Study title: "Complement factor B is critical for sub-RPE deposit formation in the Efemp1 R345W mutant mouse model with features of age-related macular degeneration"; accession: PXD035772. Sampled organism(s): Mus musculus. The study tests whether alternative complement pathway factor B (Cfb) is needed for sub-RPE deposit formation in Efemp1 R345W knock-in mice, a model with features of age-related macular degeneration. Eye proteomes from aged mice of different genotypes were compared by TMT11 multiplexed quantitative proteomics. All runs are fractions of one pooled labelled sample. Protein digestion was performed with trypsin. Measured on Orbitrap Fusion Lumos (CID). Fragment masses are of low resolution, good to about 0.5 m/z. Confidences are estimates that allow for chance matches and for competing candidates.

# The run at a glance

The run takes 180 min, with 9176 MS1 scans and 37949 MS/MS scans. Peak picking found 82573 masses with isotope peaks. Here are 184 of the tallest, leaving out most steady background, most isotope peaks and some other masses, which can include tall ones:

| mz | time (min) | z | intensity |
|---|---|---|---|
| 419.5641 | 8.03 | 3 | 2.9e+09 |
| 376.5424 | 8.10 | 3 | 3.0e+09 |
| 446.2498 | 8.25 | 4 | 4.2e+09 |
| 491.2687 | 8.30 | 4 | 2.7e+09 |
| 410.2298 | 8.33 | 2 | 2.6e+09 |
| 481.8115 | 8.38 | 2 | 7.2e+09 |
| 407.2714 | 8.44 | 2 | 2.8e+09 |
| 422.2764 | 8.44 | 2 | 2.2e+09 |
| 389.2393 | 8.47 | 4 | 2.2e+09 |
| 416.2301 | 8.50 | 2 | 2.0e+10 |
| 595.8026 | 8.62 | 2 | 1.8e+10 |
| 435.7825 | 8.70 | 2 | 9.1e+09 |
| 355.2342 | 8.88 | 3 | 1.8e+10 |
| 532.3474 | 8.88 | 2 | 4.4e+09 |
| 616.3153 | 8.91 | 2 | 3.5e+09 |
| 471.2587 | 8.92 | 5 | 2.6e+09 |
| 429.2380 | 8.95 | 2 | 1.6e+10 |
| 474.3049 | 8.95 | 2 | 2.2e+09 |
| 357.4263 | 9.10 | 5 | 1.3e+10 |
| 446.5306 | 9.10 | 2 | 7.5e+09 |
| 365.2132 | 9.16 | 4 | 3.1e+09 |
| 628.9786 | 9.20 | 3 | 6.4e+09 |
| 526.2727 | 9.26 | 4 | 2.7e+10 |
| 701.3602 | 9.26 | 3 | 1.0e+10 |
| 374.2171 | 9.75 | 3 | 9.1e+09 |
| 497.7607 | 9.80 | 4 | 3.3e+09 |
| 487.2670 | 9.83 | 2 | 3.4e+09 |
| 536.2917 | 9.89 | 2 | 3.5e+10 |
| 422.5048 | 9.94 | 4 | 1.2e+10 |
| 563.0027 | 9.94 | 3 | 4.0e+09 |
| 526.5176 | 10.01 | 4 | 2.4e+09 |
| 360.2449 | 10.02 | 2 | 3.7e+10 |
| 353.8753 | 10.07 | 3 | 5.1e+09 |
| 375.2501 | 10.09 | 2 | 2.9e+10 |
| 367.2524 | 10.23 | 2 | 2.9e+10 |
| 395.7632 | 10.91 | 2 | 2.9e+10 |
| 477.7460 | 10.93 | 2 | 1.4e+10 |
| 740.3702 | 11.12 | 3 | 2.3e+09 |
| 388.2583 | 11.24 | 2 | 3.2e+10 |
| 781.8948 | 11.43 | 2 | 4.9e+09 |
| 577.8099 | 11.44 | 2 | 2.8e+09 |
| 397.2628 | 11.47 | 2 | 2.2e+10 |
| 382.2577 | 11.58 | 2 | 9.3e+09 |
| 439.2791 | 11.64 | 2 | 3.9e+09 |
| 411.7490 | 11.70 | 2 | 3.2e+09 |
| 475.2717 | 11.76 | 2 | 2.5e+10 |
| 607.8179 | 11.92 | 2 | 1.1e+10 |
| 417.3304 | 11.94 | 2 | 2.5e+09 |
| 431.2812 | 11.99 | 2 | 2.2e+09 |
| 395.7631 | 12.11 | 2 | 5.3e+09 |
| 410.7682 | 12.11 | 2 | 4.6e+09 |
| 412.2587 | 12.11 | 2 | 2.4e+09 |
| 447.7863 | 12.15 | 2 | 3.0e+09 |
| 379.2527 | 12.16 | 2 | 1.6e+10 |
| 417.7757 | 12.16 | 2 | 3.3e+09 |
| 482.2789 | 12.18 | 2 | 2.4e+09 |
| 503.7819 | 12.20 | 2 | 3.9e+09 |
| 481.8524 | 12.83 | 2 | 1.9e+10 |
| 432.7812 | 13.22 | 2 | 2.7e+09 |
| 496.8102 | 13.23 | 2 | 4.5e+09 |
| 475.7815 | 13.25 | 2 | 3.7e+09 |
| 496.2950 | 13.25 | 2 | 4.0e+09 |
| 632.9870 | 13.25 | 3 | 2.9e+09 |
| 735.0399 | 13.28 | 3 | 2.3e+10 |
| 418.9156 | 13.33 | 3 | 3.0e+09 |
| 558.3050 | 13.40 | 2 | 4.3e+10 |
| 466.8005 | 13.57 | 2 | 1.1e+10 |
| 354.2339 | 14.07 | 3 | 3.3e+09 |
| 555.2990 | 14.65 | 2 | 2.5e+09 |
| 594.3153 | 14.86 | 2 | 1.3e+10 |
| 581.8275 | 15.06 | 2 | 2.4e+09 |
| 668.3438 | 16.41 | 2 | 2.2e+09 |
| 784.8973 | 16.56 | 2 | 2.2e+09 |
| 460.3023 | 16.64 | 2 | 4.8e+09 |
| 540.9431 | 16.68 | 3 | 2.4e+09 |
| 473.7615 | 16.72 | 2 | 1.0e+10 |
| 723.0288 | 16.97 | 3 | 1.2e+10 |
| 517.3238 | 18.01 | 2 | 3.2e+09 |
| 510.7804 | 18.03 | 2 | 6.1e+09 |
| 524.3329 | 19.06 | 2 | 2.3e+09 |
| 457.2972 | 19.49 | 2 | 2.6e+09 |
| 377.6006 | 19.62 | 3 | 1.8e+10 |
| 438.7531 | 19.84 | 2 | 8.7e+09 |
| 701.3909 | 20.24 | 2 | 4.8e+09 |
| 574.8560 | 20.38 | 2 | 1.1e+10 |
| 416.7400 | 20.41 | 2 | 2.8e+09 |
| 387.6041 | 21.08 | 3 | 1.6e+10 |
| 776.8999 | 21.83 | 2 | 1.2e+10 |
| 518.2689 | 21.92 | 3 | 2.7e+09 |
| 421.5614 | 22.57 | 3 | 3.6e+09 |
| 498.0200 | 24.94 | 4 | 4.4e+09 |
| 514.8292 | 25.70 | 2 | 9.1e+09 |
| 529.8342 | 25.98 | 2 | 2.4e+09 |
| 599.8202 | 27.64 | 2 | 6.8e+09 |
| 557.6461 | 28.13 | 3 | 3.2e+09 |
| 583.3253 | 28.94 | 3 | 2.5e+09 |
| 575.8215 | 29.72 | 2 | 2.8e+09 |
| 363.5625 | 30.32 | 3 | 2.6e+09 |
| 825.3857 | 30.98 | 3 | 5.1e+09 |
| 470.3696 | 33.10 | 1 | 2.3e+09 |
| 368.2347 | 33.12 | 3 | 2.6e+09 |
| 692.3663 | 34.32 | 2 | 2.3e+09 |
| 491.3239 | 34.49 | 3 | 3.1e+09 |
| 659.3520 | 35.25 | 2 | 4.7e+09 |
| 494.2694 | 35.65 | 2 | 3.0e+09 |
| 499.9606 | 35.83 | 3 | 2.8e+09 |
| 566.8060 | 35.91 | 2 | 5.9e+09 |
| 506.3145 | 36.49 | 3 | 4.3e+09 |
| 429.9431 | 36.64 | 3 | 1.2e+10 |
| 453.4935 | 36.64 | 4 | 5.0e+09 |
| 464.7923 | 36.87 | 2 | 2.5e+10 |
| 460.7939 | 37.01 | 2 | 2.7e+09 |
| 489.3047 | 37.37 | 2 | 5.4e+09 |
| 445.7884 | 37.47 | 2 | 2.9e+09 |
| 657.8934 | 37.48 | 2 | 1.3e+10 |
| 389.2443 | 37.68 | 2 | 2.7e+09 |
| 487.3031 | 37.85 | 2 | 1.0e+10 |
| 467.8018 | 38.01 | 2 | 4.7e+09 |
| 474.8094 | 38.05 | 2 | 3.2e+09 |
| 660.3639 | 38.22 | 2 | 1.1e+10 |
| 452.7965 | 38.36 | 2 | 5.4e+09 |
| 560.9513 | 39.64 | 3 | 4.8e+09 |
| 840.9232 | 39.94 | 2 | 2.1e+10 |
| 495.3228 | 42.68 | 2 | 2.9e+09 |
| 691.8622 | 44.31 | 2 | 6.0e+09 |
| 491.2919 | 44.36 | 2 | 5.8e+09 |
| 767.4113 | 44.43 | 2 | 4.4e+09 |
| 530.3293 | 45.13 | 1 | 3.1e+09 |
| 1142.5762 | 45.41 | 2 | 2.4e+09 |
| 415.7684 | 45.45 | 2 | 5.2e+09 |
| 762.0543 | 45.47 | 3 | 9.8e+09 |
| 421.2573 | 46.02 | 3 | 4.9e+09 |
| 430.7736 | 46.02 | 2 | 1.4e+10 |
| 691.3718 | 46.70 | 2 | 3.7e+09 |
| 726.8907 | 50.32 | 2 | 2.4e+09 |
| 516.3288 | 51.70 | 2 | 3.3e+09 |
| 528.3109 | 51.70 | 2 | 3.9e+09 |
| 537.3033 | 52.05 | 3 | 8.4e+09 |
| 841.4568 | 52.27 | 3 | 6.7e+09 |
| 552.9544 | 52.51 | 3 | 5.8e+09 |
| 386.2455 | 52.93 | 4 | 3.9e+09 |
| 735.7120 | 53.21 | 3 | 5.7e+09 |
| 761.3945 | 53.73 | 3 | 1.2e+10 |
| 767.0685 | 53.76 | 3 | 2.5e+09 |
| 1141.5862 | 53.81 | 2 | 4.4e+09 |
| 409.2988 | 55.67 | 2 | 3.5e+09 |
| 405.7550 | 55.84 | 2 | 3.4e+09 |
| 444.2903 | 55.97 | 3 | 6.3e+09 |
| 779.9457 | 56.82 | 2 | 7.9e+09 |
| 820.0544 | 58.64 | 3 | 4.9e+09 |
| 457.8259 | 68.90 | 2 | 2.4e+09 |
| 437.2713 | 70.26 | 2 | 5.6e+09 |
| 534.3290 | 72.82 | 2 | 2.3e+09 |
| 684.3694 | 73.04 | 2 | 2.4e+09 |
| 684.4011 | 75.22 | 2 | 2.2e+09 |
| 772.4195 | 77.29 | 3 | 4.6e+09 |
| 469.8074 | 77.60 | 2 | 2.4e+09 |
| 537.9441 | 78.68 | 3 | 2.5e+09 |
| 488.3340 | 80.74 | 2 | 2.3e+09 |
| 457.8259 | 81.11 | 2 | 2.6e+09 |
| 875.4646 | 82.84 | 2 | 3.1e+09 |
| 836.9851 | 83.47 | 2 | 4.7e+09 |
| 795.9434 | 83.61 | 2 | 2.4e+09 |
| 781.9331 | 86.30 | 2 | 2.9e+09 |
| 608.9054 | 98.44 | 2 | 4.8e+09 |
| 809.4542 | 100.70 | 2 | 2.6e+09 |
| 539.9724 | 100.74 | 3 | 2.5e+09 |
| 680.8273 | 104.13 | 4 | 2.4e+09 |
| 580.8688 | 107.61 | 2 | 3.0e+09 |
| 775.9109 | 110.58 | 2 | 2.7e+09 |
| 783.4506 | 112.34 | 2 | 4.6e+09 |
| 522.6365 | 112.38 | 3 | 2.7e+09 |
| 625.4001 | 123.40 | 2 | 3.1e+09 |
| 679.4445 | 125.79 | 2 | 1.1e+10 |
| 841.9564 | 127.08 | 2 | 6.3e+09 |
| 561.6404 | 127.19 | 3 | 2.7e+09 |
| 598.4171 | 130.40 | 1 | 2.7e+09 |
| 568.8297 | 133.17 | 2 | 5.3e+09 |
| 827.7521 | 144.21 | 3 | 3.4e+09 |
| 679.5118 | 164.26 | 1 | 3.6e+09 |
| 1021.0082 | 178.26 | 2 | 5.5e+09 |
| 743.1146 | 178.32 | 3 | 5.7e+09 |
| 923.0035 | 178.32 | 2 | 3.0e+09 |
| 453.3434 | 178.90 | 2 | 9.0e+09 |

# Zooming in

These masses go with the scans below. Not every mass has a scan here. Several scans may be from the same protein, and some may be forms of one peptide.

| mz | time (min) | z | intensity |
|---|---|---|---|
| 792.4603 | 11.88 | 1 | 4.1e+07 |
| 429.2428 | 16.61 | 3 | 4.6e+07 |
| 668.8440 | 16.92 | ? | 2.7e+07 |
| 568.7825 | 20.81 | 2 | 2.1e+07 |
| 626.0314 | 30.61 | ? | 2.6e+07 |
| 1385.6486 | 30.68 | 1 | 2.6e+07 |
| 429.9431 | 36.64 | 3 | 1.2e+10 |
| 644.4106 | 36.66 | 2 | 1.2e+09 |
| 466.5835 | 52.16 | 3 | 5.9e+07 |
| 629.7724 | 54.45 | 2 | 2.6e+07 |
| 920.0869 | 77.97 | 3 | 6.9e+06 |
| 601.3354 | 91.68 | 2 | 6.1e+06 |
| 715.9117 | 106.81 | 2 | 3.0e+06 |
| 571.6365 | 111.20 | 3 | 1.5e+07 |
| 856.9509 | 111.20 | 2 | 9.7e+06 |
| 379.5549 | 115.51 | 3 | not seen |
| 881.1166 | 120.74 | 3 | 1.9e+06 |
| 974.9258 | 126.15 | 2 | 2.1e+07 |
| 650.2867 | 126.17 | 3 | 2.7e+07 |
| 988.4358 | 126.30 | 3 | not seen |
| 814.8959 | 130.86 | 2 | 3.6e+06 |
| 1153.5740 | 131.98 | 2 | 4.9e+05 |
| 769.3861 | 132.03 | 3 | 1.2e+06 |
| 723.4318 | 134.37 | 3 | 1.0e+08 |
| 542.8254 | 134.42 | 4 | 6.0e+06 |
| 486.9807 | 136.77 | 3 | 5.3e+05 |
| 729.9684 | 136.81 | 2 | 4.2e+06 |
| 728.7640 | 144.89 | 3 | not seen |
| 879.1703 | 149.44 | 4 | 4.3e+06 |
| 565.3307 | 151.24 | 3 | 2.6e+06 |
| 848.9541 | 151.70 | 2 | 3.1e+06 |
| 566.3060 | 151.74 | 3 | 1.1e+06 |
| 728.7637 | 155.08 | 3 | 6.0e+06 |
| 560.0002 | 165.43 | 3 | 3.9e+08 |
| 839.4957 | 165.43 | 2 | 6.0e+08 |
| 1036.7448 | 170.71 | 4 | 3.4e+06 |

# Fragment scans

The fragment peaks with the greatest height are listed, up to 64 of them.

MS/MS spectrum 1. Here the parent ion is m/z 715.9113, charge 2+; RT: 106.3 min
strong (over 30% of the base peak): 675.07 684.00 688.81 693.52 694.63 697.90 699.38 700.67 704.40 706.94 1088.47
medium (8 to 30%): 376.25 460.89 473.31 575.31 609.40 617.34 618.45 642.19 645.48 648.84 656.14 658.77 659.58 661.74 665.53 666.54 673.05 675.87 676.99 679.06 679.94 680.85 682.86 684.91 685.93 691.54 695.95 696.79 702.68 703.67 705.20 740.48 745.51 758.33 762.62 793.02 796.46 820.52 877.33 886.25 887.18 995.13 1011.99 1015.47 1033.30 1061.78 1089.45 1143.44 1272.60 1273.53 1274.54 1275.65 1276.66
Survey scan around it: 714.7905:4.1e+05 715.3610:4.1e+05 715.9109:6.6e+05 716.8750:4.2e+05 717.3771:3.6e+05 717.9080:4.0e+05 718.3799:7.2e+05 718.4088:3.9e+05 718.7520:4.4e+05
Peak annotations:
706.94  precursor-H2O++
1088.47  y9
1143.44  b8
617.34  a4
1015.47  b7
645.48  b4
758.33  b5
740.48  b5-H2O
1089.45  y9 iso1
Interpretation: [TMT6plex]-LNTSIQEQLR
How sure: fairly high

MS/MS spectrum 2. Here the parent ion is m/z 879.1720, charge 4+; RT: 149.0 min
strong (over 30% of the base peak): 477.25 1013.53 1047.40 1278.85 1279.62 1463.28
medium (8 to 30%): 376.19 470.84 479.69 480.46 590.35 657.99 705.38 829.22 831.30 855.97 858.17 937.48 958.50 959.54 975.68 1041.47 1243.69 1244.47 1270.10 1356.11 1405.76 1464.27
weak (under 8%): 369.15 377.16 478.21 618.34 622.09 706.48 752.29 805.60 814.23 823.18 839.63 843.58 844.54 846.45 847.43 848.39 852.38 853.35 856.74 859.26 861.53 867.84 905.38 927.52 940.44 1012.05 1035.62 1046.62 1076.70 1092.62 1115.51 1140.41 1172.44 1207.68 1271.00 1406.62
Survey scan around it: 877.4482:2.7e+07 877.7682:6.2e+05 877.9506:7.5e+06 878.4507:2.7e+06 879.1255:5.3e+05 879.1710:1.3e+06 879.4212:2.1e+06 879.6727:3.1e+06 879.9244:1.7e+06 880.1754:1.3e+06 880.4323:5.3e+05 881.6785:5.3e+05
Peak annotations:
1278.85  b24++
477.25  y2
376.19  y1
479.69  y7++
958.50  y7
705.38  y4
855.97  b16++
959.54  y7 iso1
590.35  y3
478.21  y2 iso1
905.38  b17++
940.44  y7-H2O
861.53  y6
1012.05  b19++
706.48  y4 iso1
752.29  b6
377.16  y1 iso1
1207.68  b22++
Interpretation: NHEEELQSFQAGGPGEVNVEM[Oxidation]DAAPGVDLTK[TMT6plex]
How sure: fairly high

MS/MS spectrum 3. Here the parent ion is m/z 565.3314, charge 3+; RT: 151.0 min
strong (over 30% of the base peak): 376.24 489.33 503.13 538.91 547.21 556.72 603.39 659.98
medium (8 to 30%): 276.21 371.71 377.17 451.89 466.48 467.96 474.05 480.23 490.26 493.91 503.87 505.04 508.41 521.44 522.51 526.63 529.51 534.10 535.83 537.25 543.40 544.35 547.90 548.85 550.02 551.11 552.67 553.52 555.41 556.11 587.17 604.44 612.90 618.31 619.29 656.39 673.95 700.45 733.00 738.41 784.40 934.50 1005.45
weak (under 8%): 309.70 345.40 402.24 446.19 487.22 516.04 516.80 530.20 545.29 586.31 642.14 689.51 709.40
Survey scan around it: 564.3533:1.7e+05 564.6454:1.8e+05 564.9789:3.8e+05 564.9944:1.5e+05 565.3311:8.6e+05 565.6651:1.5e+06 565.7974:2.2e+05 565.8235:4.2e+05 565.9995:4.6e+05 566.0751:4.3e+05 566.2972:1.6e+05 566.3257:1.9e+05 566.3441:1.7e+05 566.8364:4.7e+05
Peak annotations:
376.24  y1
603.39  b9++
538.91  b8++
659.98  b10++
489.33  y2
503.13  b7++
467.96  b6++
618.31  y3
480.23  b2
1005.45  b7
934.50  b6
490.26  y2 iso1
377.17  y1 iso1
619.29  y3 iso1
487.22  y7++
689.51  y4
309.70  y3++
345.40  y4++
Interpretation: [TMT6plex]-YSLEP[Oxidation]VAAELK[TMT6plex]
How sure: low

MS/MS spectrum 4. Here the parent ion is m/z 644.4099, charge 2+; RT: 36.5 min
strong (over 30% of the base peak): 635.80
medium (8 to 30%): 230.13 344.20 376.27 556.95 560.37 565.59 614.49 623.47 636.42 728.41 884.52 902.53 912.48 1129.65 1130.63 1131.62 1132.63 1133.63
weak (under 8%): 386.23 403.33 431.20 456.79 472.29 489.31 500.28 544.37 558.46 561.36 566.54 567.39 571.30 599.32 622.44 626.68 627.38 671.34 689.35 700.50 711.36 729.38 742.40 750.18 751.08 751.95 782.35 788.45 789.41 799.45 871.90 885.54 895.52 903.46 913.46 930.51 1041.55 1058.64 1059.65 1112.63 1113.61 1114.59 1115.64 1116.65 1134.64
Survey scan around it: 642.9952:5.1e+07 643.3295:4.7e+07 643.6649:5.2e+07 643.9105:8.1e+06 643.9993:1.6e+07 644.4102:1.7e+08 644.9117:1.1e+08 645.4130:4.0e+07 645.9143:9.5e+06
Peak annotations:
635.80  precursor-H2O++
560.37  y3
728.41  b4
376.27  y1
902.53  y6
912.48  b6
884.52  y6-H2O or a6
788.45  y5
386.23  b1
489.31  y2
689.35  y4
729.38  b4 iso1
799.45  b5
913.46  b6 iso1
903.46  y6 iso1
500.28  b2
599.32  b3
711.36  b4-NH3
561.36  y3 iso1
895.52  b6-NH3
671.34  y4-H2O
789.41  y5 iso1
571.30  a3
Interpretation: [TMT6plex]-RNVEAIK[TMT6plex]
How sure: high

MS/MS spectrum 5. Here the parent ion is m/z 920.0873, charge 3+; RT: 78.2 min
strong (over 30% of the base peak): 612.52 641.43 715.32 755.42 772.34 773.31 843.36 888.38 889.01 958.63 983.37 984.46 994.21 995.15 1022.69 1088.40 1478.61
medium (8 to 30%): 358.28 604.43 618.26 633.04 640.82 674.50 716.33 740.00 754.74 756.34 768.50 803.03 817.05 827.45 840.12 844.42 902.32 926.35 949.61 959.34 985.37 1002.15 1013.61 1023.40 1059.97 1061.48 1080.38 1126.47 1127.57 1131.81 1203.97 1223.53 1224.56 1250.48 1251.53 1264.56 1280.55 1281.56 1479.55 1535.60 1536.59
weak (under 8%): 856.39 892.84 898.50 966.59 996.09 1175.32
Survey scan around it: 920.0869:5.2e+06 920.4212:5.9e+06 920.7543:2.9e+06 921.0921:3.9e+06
Peak annotations: none
Interpretation: unidentified

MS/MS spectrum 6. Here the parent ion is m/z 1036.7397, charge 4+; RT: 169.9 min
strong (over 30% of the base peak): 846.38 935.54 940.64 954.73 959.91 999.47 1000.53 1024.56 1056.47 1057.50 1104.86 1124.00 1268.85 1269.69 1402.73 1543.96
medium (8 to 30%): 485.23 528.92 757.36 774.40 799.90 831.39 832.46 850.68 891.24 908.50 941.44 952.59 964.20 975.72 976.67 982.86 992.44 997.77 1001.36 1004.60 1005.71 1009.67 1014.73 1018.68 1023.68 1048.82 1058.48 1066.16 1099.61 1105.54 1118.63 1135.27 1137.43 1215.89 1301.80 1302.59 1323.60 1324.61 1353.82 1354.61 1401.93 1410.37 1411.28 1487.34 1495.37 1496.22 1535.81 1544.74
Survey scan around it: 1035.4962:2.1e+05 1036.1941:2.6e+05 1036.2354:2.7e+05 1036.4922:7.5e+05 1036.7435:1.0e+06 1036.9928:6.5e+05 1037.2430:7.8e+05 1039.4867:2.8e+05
Peak annotations: none
Interpretation: unknown

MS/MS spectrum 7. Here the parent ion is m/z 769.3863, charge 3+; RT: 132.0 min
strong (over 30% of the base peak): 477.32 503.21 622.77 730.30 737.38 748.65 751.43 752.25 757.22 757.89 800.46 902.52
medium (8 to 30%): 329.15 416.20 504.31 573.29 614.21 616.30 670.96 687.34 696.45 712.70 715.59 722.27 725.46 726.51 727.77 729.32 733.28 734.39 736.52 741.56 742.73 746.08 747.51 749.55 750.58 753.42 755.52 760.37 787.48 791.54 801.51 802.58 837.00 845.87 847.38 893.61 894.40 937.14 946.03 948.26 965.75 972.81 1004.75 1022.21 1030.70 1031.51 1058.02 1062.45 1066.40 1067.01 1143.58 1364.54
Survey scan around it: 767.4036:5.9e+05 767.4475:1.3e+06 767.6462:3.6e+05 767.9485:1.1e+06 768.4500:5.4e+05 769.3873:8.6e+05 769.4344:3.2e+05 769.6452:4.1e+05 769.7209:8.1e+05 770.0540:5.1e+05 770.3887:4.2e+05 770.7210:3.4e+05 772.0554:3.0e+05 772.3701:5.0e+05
Peak annotations:
622.77  b9++
730.30  b11++
503.21  y5
902.52  b14++
737.38  b5-H2O
416.20  y4
946.03  b15++
845.87  b13++
847.38  y8
616.30  y6
687.34  y7
1062.45  y10
837.00  b13-H2O++
1066.40  b18++
893.61  b14-H2O++
755.52  b5
670.96  b10-H2O++
329.15  b1
1143.58  b8
696.45  y13++
504.31  y5 iso1
Interpretation: [TMT6plex]-VPTVEC[Carbamidomethyl]NNTNTC[Carbamidomethyl]ALSGLAR
How sure: fairly high

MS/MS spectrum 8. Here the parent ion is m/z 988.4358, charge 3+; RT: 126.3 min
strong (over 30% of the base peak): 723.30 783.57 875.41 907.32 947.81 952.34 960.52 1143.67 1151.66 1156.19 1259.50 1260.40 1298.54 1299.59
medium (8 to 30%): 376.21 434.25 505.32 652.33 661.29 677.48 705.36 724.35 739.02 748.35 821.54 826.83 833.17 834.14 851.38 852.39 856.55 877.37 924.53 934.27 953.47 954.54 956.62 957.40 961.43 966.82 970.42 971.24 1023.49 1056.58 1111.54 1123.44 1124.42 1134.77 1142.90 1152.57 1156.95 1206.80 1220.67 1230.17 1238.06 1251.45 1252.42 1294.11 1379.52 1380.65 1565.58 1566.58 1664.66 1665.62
Peak annotations:
1156.19  b19++
723.30  y4
952.34  y6
1151.66  y18++
783.57  b12++
1298.54  y9
1299.59  y9 iso1
1664.66  b13
705.36  y4-H2O
724.35  y4 iso1
1123.44  b8
1251.45  b9
851.38  y5
661.29  b4
652.33  y3
970.42  b15++
877.37  b6
953.47  y6 iso1
1252.42  b9 iso1
1380.65  y10-NH3
1665.62  b13 iso1
1124.42  b8 iso1
748.35  b5
376.21  y1
505.32  y2
1056.58  b17++
1565.58  b12
1566.58  b12 iso1
1111.54  b18-H2O++
1294.11  b21++
1379.52  b10
1023.49  y7
852.39  y5 iso1
1220.67  b20-H2O++
856.55  y13++
Interpretation: [TMT6plex]-NADMSEDMQQDAVDC[Carbamidomethyl]ATQAM[Oxidation]EK[TMT6plex] with an M+1 precursor
How sure: fairly high

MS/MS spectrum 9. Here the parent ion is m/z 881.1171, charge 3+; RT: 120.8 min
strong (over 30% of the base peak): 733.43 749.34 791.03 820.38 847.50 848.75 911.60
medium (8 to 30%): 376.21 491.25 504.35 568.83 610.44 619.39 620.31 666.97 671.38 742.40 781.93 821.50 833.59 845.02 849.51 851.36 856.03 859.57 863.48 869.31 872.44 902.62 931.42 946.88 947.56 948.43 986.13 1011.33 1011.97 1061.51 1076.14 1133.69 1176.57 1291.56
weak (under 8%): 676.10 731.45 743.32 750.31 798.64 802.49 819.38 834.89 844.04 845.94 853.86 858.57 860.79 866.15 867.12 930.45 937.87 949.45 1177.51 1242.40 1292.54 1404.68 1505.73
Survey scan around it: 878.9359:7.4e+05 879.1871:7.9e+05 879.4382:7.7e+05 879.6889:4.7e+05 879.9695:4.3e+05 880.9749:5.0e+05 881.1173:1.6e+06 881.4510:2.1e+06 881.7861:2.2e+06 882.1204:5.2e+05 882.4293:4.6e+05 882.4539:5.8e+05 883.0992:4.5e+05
Peak annotations:
791.03  b12++
911.60  b14++
820.38  y5
847.50  b13++
733.43  b11++
749.34  y4
946.88  b15++
610.44  b9-H2O++
1076.14  b17++
1133.69  b18++
1291.56  y9
948.43  y6
568.83  b8++
1061.51  y7
1176.57  y8
1011.33  b16++
666.97  b10-H2O++
742.40  b5
620.31  y3
619.39  b9++
504.35  b7++
671.38  b4
376.21  y1
931.42  y6-NH3
491.25  y2
902.62  b14-H2O++
986.13  y15++
821.50  y5 iso1
781.93  b12-H2O++
750.31  y4 iso1
930.45  y6-H2O
676.10  b10++
1177.51  y8 iso1
1505.73  y11
937.87  b15-H2O++
802.49  y5-H2O
1404.68  y10
1292.54  y9 iso1
731.45  y4-H2O
949.45  y6 iso1
743.32  b5 iso1
Interpretation: [TMT6plex]-ALQEAHQQ[Deamidated]TLDDLQAEEDK[TMT6plex]
How sure: medium
Lower-ranked matches: [TMT6plex]-ALQEAHQ[Deamidated]QTLDDLQAEEDK[TMT6plex] [very low]
The fragments leave the site open.

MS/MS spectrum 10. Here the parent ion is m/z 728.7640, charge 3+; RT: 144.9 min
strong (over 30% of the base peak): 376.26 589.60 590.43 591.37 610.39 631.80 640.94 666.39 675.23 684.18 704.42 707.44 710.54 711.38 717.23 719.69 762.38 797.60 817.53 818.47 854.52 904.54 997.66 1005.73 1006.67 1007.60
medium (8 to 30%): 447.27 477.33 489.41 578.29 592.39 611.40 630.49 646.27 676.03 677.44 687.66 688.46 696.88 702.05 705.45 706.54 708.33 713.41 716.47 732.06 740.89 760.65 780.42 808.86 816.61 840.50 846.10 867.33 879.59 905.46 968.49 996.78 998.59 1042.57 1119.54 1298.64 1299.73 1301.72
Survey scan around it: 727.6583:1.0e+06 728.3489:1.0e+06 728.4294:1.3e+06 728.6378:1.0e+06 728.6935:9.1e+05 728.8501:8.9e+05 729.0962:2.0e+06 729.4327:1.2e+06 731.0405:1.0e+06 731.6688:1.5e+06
Peak annotations:
1005.73  y7
591.37  y3
1006.67  y7 iso1
704.42  y4
797.60  b12++
376.26  y1
817.53  y5
904.54  y6
640.94  b9++
684.18  b10++
854.52  b13++
740.89  b11++
477.33  y2
592.39  y3 iso1
705.45  y4 iso1
732.06  b11-H2O++
1119.54  y8
905.46  y6 iso1
Interpretation: [TMT6plex]-VQLLH[Oxidation]TQNTSLINTK[TMT6plex]
How sure: medium

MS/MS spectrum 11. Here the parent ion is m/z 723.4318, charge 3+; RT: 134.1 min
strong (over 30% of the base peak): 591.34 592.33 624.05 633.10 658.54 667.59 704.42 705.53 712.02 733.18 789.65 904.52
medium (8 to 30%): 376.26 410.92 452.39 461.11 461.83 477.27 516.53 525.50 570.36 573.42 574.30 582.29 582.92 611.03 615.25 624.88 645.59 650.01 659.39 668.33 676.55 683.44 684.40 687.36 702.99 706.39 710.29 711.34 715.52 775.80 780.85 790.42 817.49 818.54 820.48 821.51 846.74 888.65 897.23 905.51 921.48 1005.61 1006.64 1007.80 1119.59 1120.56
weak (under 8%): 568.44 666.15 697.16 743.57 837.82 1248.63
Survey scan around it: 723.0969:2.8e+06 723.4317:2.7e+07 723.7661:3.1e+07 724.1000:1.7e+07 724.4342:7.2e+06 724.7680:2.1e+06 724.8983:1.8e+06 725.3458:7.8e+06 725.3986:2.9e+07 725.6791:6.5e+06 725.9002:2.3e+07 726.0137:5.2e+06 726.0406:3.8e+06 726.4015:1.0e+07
Peak annotations:
591.34  y3
704.42  y4
667.59  b10-H2O++
789.65  b12++
624.05  b9-H2O++ or y9++
633.10  b9++
705.53  y4 iso1
904.52  y6
592.33  y3 iso1
733.18  b11++
683.44  b4
525.50  b7++
582.29  b8++
817.49  y5
820.48  b5
846.74  b13++
676.55  b10++
477.27  y2
1005.61  y7
376.26  y1
1119.59  y8
905.51  y6 iso1
573.42  b8-H2O++ or y3-H2O
821.51  b5 iso1
897.23  b14++
818.54  y5 iso1
1120.56  y8 iso1
1006.64  y7 iso1
410.92  b5++
570.36  b3
921.48  b6
687.36  y4-NH3
743.57  y11++
Interpretation: [TMT6plex]-VQLLHTQNTSLINTK[TMT6plex]
How sure: high

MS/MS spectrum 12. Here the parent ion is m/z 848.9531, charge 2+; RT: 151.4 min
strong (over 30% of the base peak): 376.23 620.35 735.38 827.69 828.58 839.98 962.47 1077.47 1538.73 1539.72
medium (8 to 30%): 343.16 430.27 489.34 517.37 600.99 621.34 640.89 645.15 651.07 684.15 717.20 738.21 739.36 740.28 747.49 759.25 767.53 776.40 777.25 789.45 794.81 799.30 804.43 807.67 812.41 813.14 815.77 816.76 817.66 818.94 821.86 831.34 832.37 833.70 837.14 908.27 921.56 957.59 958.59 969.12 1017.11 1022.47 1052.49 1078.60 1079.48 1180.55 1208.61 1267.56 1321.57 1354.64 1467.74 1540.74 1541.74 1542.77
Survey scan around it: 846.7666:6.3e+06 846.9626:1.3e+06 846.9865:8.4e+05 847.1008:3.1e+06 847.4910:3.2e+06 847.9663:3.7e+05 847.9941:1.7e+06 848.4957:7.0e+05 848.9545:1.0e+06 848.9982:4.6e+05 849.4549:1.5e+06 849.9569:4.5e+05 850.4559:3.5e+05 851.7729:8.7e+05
Peak annotations:
1077.47  b8
620.35  y3
735.38  y4
962.47  b7
839.98  precursor-H2O++
376.23  y1
1208.61  b9
1354.64  y10
921.56  y6
1052.49  y7
1321.57  b10
776.40  b5
489.34  y2
343.16  b1
1078.60  b8 iso1
1267.56  y9
430.27  b2
777.25  b5 iso1
1180.55  y8
621.34  y3 iso1
517.37  b3
Interpretation: [TMT6plex]-LSSQMADDMLK[TMT6plex]
How sure: high

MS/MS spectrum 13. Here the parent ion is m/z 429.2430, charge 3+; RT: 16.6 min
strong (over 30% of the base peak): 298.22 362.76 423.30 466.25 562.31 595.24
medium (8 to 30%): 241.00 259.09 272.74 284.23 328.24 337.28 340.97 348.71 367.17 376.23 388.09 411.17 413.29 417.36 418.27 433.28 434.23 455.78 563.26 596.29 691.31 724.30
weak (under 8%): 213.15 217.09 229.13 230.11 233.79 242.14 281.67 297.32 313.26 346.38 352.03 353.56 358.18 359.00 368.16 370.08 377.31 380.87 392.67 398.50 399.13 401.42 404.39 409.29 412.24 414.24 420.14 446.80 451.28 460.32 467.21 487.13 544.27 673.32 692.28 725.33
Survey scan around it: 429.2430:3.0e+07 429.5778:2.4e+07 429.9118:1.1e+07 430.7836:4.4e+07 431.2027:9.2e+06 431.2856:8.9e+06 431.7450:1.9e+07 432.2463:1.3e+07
Peak annotations:
362.76  b4++
298.22  b3++
423.30  precursor-H2O+++
595.24  b3
562.31  y3
466.25  b2
367.17  b1
433.28  y2
376.23  y1
418.27  b5-H2O++
691.31  y4
411.17  y5++
455.78  b6++
337.28  y4-H2O++
724.30  b4
596.29  b3 iso1
434.23  y2 iso1
563.26  y3 iso1
467.21  b2 iso1
544.27  y3-H2O
692.28  y4 iso1
377.31  y1 iso1
725.33  b4 iso1
368.16  b1 iso1
460.32  y6++
358.18  y1-H2O
Interpretation: [TMT6plex]-HVEEEGK[TMT6plex]
How sure: high

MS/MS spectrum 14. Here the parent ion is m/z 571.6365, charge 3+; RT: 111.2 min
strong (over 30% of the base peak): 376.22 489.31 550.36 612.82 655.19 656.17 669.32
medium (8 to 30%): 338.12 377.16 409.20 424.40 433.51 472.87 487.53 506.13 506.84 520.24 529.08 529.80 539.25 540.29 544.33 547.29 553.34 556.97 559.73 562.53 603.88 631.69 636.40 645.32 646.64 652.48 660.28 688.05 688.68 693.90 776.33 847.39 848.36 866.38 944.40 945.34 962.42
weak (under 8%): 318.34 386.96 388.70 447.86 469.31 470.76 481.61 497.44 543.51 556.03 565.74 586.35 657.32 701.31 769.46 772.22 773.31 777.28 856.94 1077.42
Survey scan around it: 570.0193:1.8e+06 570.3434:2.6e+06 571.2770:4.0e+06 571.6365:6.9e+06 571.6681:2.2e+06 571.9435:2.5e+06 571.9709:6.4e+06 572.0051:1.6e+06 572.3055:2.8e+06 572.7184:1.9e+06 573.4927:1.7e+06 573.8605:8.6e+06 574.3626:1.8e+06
Compared with scan 12, this peptide measures about 16.00 Da heavier. Shared peaks include scan 12's b5, b7, b8, y1 and y2. Moved by the same mass: scan 12's y3 to 636.40.
Peak annotations:
376.22  y1
612.82  b9++
669.32  b10++
489.31  y2
603.88  b9-H2O++
424.40  b6++
944.40  b7-H2O
847.39  b6
645.32  b4
472.87  b7-H2O++
776.33  b5
377.16  y1 iso1
539.25  b8++
945.34  b7-H2O iso1
866.38  y5
848.36  b6 iso1
660.28  b10-H2O++
636.40  y3
962.42  b7
1077.42  b8
481.61  b7++
388.70  b5++
469.31  y6++
565.74  precursor-H2O+++
777.28  b5 iso1
Interpretation: [TMT6plex]-LSSQMADDM[Oxidation]LK[TMT6plex]
How sure: high

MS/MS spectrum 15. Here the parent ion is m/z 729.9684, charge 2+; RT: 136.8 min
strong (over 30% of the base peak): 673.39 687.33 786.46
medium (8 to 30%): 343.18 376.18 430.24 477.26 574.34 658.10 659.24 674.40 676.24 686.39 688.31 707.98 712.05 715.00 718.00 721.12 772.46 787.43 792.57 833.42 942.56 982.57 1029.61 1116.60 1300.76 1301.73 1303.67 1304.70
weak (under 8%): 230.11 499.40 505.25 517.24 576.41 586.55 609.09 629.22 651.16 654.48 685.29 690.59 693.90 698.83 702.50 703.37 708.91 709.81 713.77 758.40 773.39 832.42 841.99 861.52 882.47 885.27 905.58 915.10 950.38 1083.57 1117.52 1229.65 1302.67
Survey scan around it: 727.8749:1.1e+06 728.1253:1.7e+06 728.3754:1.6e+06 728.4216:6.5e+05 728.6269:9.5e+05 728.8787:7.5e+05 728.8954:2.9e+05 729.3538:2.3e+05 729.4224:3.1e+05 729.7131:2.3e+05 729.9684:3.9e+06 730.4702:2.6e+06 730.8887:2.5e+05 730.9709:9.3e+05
Peak annotations:
673.39  y4
786.46  b6
687.33  b5
772.46  y5
1116.60  y9
721.12  precursor-H2O++
477.26  y2
674.40  y4 iso1
376.18  y1
942.56  y7
574.34  b4
787.43  b6 iso1
688.31  b5 iso1
1029.61  y8
343.18  b1
982.57  b8
430.24  b2
517.24  b3
1083.57  b9
773.39  y5 iso1
758.40  a6
1117.52  y9 iso1
499.40  b3-H2O
576.41  y3
Interpretation: [TMT6plex]-LSSGIVPVTK[TMT6plex]
How sure: high

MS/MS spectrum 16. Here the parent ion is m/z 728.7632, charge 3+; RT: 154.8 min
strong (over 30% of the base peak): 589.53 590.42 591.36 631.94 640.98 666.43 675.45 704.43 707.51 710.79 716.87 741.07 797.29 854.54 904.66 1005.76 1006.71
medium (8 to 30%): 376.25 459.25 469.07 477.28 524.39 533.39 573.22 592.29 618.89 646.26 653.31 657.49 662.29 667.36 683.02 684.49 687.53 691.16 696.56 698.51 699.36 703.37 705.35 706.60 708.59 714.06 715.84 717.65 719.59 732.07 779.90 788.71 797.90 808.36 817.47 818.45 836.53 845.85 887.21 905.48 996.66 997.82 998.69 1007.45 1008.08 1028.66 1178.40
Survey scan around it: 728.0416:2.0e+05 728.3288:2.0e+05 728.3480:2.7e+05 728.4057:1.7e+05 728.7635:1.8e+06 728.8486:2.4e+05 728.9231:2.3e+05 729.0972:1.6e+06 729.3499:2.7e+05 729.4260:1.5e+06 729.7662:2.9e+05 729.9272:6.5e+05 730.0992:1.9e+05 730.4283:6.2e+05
Relative to scan 11, the neutral mass is about 15.99 Da heavier. Recurring here: scan 11's y1, y2, y3, y4, y5, y6 and y7. Shifted by that mass, divided by the ion's charge: that scan's b5 to 836.53, b7++ to 533.39, b9++ to 640.98, b10++ to 684.49, b11++ to 741.07.
Peak annotations:
591.36  y3
704.43  y4
1005.76  y7
797.29  b12++
904.66  y6
640.98  b9++
741.07  b11++
1006.71  y7 iso1
631.94  b9-H2O++
854.54  b13++
533.39  b7++
817.47  y5
684.49  b10++
477.28  y2
376.25  y1
592.29  y3 iso1
732.07  b11-H2O++
705.35  y4 iso1
836.53  b5
905.48  y6 iso1
459.25  y2-H2O
818.45  y5 iso1
Interpretation: [TMT6plex]-VQLLH[Oxidation]TQNTSLINTK[TMT6plex]
How sure: low

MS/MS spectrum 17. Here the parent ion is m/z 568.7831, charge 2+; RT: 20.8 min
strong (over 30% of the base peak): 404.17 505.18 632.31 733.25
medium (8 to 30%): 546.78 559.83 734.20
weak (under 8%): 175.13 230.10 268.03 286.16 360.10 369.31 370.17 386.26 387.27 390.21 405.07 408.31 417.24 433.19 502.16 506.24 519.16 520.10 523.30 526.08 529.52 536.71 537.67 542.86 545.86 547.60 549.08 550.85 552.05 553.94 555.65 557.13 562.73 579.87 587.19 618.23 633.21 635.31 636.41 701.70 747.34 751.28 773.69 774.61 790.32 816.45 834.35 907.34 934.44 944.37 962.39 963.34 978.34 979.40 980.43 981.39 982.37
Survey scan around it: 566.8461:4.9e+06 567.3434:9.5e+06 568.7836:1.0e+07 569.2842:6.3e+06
Peak annotations:
733.25  b4
404.17  y3
505.18  b2
632.31  y5
559.83  precursor-H2O++
734.20  b4 iso1
962.39  b6
834.35  b5
618.23  b3
175.13  y1
405.07  y3 iso1
390.21  b1
747.34  y6
816.45  b5-H2O
633.21  y5 iso1
944.37  b6-H2O
506.24  b2 iso1
519.16  y4
963.34  b6 iso1
Interpretation: [TMT6plex]-C[Carbamidomethyl]DLDTQR
How sure: high

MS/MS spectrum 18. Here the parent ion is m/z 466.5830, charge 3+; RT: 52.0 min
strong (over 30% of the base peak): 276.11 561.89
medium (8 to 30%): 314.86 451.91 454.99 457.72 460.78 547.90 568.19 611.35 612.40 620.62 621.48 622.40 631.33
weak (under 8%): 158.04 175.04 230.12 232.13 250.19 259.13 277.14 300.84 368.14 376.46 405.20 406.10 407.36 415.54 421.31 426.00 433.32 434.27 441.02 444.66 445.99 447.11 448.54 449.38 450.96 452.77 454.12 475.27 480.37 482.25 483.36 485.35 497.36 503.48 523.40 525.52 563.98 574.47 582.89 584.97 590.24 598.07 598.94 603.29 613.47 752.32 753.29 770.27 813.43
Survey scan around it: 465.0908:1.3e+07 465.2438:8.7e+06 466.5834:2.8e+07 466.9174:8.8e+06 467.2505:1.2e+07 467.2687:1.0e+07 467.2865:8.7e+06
Peak annotations:
561.89  b6++
276.11  y2
460.78  precursor-H2O+++
612.40  b7++
314.86  b3++
568.19  y4
611.35  b3-NH3
175.04  y1
405.20  y3
770.27  y5
Interpretation: [TMT6plex]-IREW[Oxidation]YETR
How sure: fairly high

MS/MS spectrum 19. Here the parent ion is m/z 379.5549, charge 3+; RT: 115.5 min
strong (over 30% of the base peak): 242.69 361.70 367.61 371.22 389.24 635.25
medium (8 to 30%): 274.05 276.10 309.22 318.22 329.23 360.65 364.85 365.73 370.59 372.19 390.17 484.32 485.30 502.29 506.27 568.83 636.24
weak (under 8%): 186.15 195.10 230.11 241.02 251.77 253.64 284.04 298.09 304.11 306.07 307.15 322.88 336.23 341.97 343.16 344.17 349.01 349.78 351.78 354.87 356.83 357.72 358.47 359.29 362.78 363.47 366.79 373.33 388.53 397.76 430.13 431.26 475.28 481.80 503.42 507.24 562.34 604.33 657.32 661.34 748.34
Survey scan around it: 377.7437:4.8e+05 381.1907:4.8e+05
Peak annotations:
635.25  b3
371.22  y3-H2O
389.24  y3
242.69  y4-H2O++
318.22  b3++
636.24  b3 iso1
484.32  y4-H2O
506.27  b2
276.10  y2
390.17  y3 iso1
502.29  y4
251.77  y4++
748.34  b4
507.24  b2 iso1
Interpretation: [TMT6plex]-FEEILTR
How sure: fairly high

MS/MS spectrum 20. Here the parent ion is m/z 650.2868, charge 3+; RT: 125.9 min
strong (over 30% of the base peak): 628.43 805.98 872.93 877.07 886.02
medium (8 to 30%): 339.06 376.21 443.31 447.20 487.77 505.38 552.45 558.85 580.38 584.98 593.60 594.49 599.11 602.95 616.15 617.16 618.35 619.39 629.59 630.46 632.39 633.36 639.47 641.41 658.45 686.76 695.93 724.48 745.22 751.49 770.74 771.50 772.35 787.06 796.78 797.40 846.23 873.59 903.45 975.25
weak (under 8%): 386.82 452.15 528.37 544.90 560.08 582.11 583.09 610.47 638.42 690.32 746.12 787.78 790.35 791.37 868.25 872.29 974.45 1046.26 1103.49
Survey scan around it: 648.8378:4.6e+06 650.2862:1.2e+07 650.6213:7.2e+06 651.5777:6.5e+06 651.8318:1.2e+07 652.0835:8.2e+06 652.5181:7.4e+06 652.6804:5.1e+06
Peak annotations:
628.43  b4-H2O
877.07  b15-H2O++
886.02  b15++
805.98  b14++
616.15  y5
487.77  b8++
724.48  b13++
552.45  b9++
602.95  b10++
658.45  b11-H2O++
339.06  y2
975.25  y8
618.35  a4
695.93  b12++
376.21  a2
903.45  b7
629.59  b4-H2O iso1
846.23  y7
617.16  y5 iso1
745.22  y6
790.35  b6
974.45  b8
1103.49  b9
1046.26  y9
746.12  y6 iso1
791.37  b6 iso1
Interpretation: [TMT6plex]-SSLEGSLAETEGGYC[Carbamidomethyl]C[Carbamidomethyl]
How sure: high

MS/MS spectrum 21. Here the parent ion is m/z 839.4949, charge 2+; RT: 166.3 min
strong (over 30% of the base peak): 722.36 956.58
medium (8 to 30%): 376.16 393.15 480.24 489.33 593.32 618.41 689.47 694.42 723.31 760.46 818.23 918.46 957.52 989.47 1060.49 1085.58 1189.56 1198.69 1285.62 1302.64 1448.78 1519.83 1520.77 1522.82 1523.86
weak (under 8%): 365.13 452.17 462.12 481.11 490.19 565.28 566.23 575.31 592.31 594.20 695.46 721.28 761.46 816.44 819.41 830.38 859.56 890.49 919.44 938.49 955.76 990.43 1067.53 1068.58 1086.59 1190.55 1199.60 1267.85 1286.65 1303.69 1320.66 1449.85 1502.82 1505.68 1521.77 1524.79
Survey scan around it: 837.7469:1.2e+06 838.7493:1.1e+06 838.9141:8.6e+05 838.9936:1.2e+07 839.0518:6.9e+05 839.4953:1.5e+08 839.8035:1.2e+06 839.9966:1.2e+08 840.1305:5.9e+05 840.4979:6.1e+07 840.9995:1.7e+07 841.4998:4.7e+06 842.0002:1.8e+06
Peak annotations:
956.58  y7
722.36  b4
1285.62  y10 or b10-NH3
1085.58  y8
1189.56  b9
489.33  y2
480.24  b2
957.52  y7 iso1
760.46  y5
989.47  b7
376.16  y1
1302.64  b10
593.32  b3
689.47  y4
918.46  b6
618.41  y3
1198.69  y9
723.31  b4 iso1
694.42  a4
393.15  b1
1060.49  b8
830.38  precursor-H2O++
1067.53  y8-H2O
565.28  a3
365.13  a1
575.31  b3-H2O
819.41  b5
859.56  y6
1086.59  y8 iso1
452.17  a2
1190.55  b9 iso1
890.49  a6
761.46  y5 iso1
919.44  b6 iso1
1199.60  y9 iso1
1303.69  b10 iso1
481.11  b2 iso1
594.20  b3 iso1
990.43  b7 iso1
490.19  y2 iso1
Interpretation: [TMT6plex]-YSLEPVAAELK[TMT6plex]
How sure: high

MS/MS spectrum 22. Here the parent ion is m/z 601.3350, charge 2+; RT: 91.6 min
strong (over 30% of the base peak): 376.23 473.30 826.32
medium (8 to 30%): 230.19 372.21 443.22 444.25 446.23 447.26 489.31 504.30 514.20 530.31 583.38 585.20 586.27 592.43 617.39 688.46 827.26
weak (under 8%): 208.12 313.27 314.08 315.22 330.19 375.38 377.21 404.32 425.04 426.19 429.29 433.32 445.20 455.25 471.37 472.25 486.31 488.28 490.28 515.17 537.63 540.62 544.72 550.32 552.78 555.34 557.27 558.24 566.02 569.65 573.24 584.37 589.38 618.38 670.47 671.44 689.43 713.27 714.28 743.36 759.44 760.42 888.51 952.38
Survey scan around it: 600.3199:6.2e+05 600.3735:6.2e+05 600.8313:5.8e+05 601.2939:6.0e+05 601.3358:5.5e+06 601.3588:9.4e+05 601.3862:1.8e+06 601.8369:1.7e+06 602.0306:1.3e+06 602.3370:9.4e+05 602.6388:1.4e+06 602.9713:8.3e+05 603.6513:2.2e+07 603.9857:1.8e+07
Peak annotations:
376.23  y1
826.32  b8
443.22  b4
489.31  y2
585.20  b6
514.20  b5
617.39  y3
827.26  b8 iso1
592.43  precursor-H2O++
586.27  b6 iso1
688.46  y4
713.27  b7
377.21  y1 iso1
759.44  y5
490.28  y2 iso1
515.17  b5 iso1
544.72  y8++
314.08  b3
689.43  y4 iso1
472.25  y2-NH3
618.38  y3 iso1
760.42  y5 iso1
714.28  b7 iso1
Interpretation: [Acetyl]-AEAEAAQLK[TMT6plex]
How sure: high

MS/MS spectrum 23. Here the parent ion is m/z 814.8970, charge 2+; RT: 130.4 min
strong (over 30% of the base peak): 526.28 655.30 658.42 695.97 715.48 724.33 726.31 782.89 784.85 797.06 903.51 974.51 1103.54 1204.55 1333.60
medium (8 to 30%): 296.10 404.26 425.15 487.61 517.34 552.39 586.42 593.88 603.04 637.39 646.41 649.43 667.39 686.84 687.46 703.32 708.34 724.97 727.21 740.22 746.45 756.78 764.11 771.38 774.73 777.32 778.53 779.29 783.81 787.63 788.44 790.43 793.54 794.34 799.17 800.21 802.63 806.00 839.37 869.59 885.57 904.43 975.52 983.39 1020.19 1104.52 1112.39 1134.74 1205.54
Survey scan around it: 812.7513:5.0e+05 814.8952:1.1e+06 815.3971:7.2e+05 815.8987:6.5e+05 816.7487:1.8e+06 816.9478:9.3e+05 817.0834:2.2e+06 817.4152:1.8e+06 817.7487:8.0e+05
Relative to scan 20, this peptide measures about 320.06 Da lighter. The peaks in common include that scan's b6, b7, b8 and b9. Moved by the same mass: scan 20's y5 to 296.10 (y3 here), y6 to 425.15 (y4 here), y7 to 526.28 (y5 here), y8 to 655.30 (y6 here), y9 to 726.31 (y7 here).
Peak annotations:
1103.54  b9
974.51  b8
903.51  b7
526.28  y5
1333.60  b11
726.31  y7
655.30  y6
1204.55  b10
806.00  precursor-H2O++
646.41  b4
1104.52  b9 iso1
790.43  b6
975.52  b8 iso1
517.34  b3
983.39  y10
404.26  b2
904.43  b7 iso1
1112.39  y11
839.37  y8
703.32  b5
296.10  y3
425.15  y4
727.21  y7 iso1
708.34  y7-H2O
885.57  b7-H2O
1205.54  b10 iso1
Interpretation: [TMT6plex]-SSLEGSLAETEGGY
How sure: high

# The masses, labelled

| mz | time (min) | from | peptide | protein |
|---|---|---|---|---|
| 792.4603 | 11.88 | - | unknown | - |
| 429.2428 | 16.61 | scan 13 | [TMT6plex]-HVEEEGK[TMT6plex] | Pgk1 (or a close relative) |
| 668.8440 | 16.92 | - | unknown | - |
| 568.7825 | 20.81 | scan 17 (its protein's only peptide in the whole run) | [TMT6plex]-C[Carbamidomethyl]DLDTQR | Rab39b (rests on one peptide) |
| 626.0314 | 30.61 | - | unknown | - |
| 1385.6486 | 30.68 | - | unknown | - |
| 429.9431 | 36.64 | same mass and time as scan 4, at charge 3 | [TMT6plex]-RNVEAIK[TMT6plex] | Myh1 |
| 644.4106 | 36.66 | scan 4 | [TMT6plex]-RNVEAIK[TMT6plex] | Myh1 |
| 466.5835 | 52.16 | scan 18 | [TMT6plex]-IREW[Oxidation]YETR | Krt12 (or a close relative) |
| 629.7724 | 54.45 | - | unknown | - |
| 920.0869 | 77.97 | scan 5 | unknown | - |
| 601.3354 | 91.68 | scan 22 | [Acetyl]-AEAEAAQLK[TMT6plex] | Unc45b |
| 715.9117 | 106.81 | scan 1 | [TMT6plex]-LNTSIQEQLR | Unc45b |
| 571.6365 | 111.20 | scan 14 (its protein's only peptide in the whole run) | [TMT6plex]-LSSQMADDM[Oxidation]LK[TMT6plex] | Gcat (rests on one peptide) |
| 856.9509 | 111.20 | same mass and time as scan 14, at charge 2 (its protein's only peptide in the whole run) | [TMT6plex]-LSSQMADDM[Oxidation]LK[TMT6plex] | Gcat (rests on one peptide) |
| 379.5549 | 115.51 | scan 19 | [TMT6plex]-FEEILTR | Ckm |
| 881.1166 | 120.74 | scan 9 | [TMT6plex]-ALQEAHQQ[Deamidated]TLDDLQAEEDK[TMT6plex] (site uncertain) | Myh1 (or a close relative) |
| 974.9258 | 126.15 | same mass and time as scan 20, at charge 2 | [TMT6plex]-SSLEGSLAETEGGYC[Carbamidomethyl]C[Carbamidomethyl] | Krt12 (or a close relative) |
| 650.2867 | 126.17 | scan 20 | [TMT6plex]-SSLEGSLAETEGGYC[Carbamidomethyl]C[Carbamidomethyl] | Krt12 (or a close relative) |
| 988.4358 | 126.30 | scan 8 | [TMT6plex]-NADMSEDMQQDAVDC[Carbamidomethyl]ATQAM[Oxidation]EK[TMT6plex] with an M+1 precursor | Dynll2 |
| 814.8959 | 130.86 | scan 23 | [TMT6plex]-SSLEGSLAETEGGY | Krt12 (or a close relative) |
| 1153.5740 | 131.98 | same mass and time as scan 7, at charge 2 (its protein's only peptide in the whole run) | [TMT6plex]-VPTVEC[Carbamidomethyl]NNTNTC[Carbamidomethyl]ALSGLAR | Rab3il1 (rests on one peptide) |
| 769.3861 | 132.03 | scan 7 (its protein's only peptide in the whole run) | [TMT6plex]-VPTVEC[Carbamidomethyl]NNTNTC[Carbamidomethyl]ALSGLAR | Rab3il1 (rests on one peptide) |
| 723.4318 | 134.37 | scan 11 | [TMT6plex]-VQLLHTQNTSLINTK[TMT6plex] | Myh1 (or a close relative) |
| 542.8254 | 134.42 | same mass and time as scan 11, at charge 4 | [TMT6plex]-VQLLHTQNTSLINTK[TMT6plex] | Myh1 (or a close relative) |
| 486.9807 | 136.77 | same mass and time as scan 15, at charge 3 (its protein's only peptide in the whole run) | [TMT6plex]-LSSGIVPVTK[TMT6plex] | Ppp1r18 (rests on one peptide) |
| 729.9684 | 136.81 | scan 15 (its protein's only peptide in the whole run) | [TMT6plex]-LSSGIVPVTK[TMT6plex] | Ppp1r18 (rests on one peptide) |
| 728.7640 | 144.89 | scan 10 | [TMT6plex]-VQLLH[Oxidation]TQNTSLINTK[TMT6plex] (uncertain) | Myh1 (or a close relative), if the peptide is right |
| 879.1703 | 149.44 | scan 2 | NHEEELQSFQAGGPGEVNVEM[Oxidation]DAAPGVDLTK[TMT6plex] | Krt12 (or a close relative) |
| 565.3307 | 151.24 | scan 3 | [TMT6plex]-YSLEP[Oxidation]VAAELK[TMT6plex] (only a guess) | Pgk1, if the peptide is right |
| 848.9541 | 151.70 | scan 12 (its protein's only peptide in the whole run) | [TMT6plex]-LSSQMADDMLK[TMT6plex] | Gcat (rests on one peptide) |
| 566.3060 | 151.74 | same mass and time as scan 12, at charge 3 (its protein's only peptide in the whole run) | [TMT6plex]-LSSQMADDMLK[TMT6plex] | Gcat (rests on one peptide) |
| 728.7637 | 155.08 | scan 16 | [TMT6plex]-VQLLH[Oxidation]TQNTSLINTK[TMT6plex] (uncertain) | Myh1 (or a close relative), if the peptide is right |
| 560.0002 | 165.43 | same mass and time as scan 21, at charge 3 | [TMT6plex]-YSLEPVAAELK[TMT6plex] | Pgk1 |
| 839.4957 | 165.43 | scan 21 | [TMT6plex]-YSLEPVAAELK[TMT6plex] | Pgk1 |
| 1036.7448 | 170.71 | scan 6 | unknown | - |

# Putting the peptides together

- Scans 1 and 22: 2 peptides of Protein unc-45 homolog B (Unc45b, Q8CGY6). These scans cover residues 2-10 and 120-129 of its 931 residues.
- Scans 2, 18, 20 and 23: 4 peptides of Keratin, type I cytoskeletal 12 (Krt12, Q64291). These scans cover residues 151-158, 259-289 and 360-375 of its 487 residues.
- Scans 4, 9 and 11: 3 peptides of Myosin-1 (Myh1, Q5SX40). These scans cover residues 1005-1023, 1720-1734 and 1839-1845 of its 1942 residues. 2 of the peptides could also come from a close relative. Scans 10 and 16 may belong here too.
- Scans 13 and 21: 2 peptides of Phosphoglycerate kinase 1 (Pgk1, P09411). These scans cover residues 76-86 and 125-131 of its 417 residues. 1 of the peptides could also come from a close relative. Scan 3 may belong here too.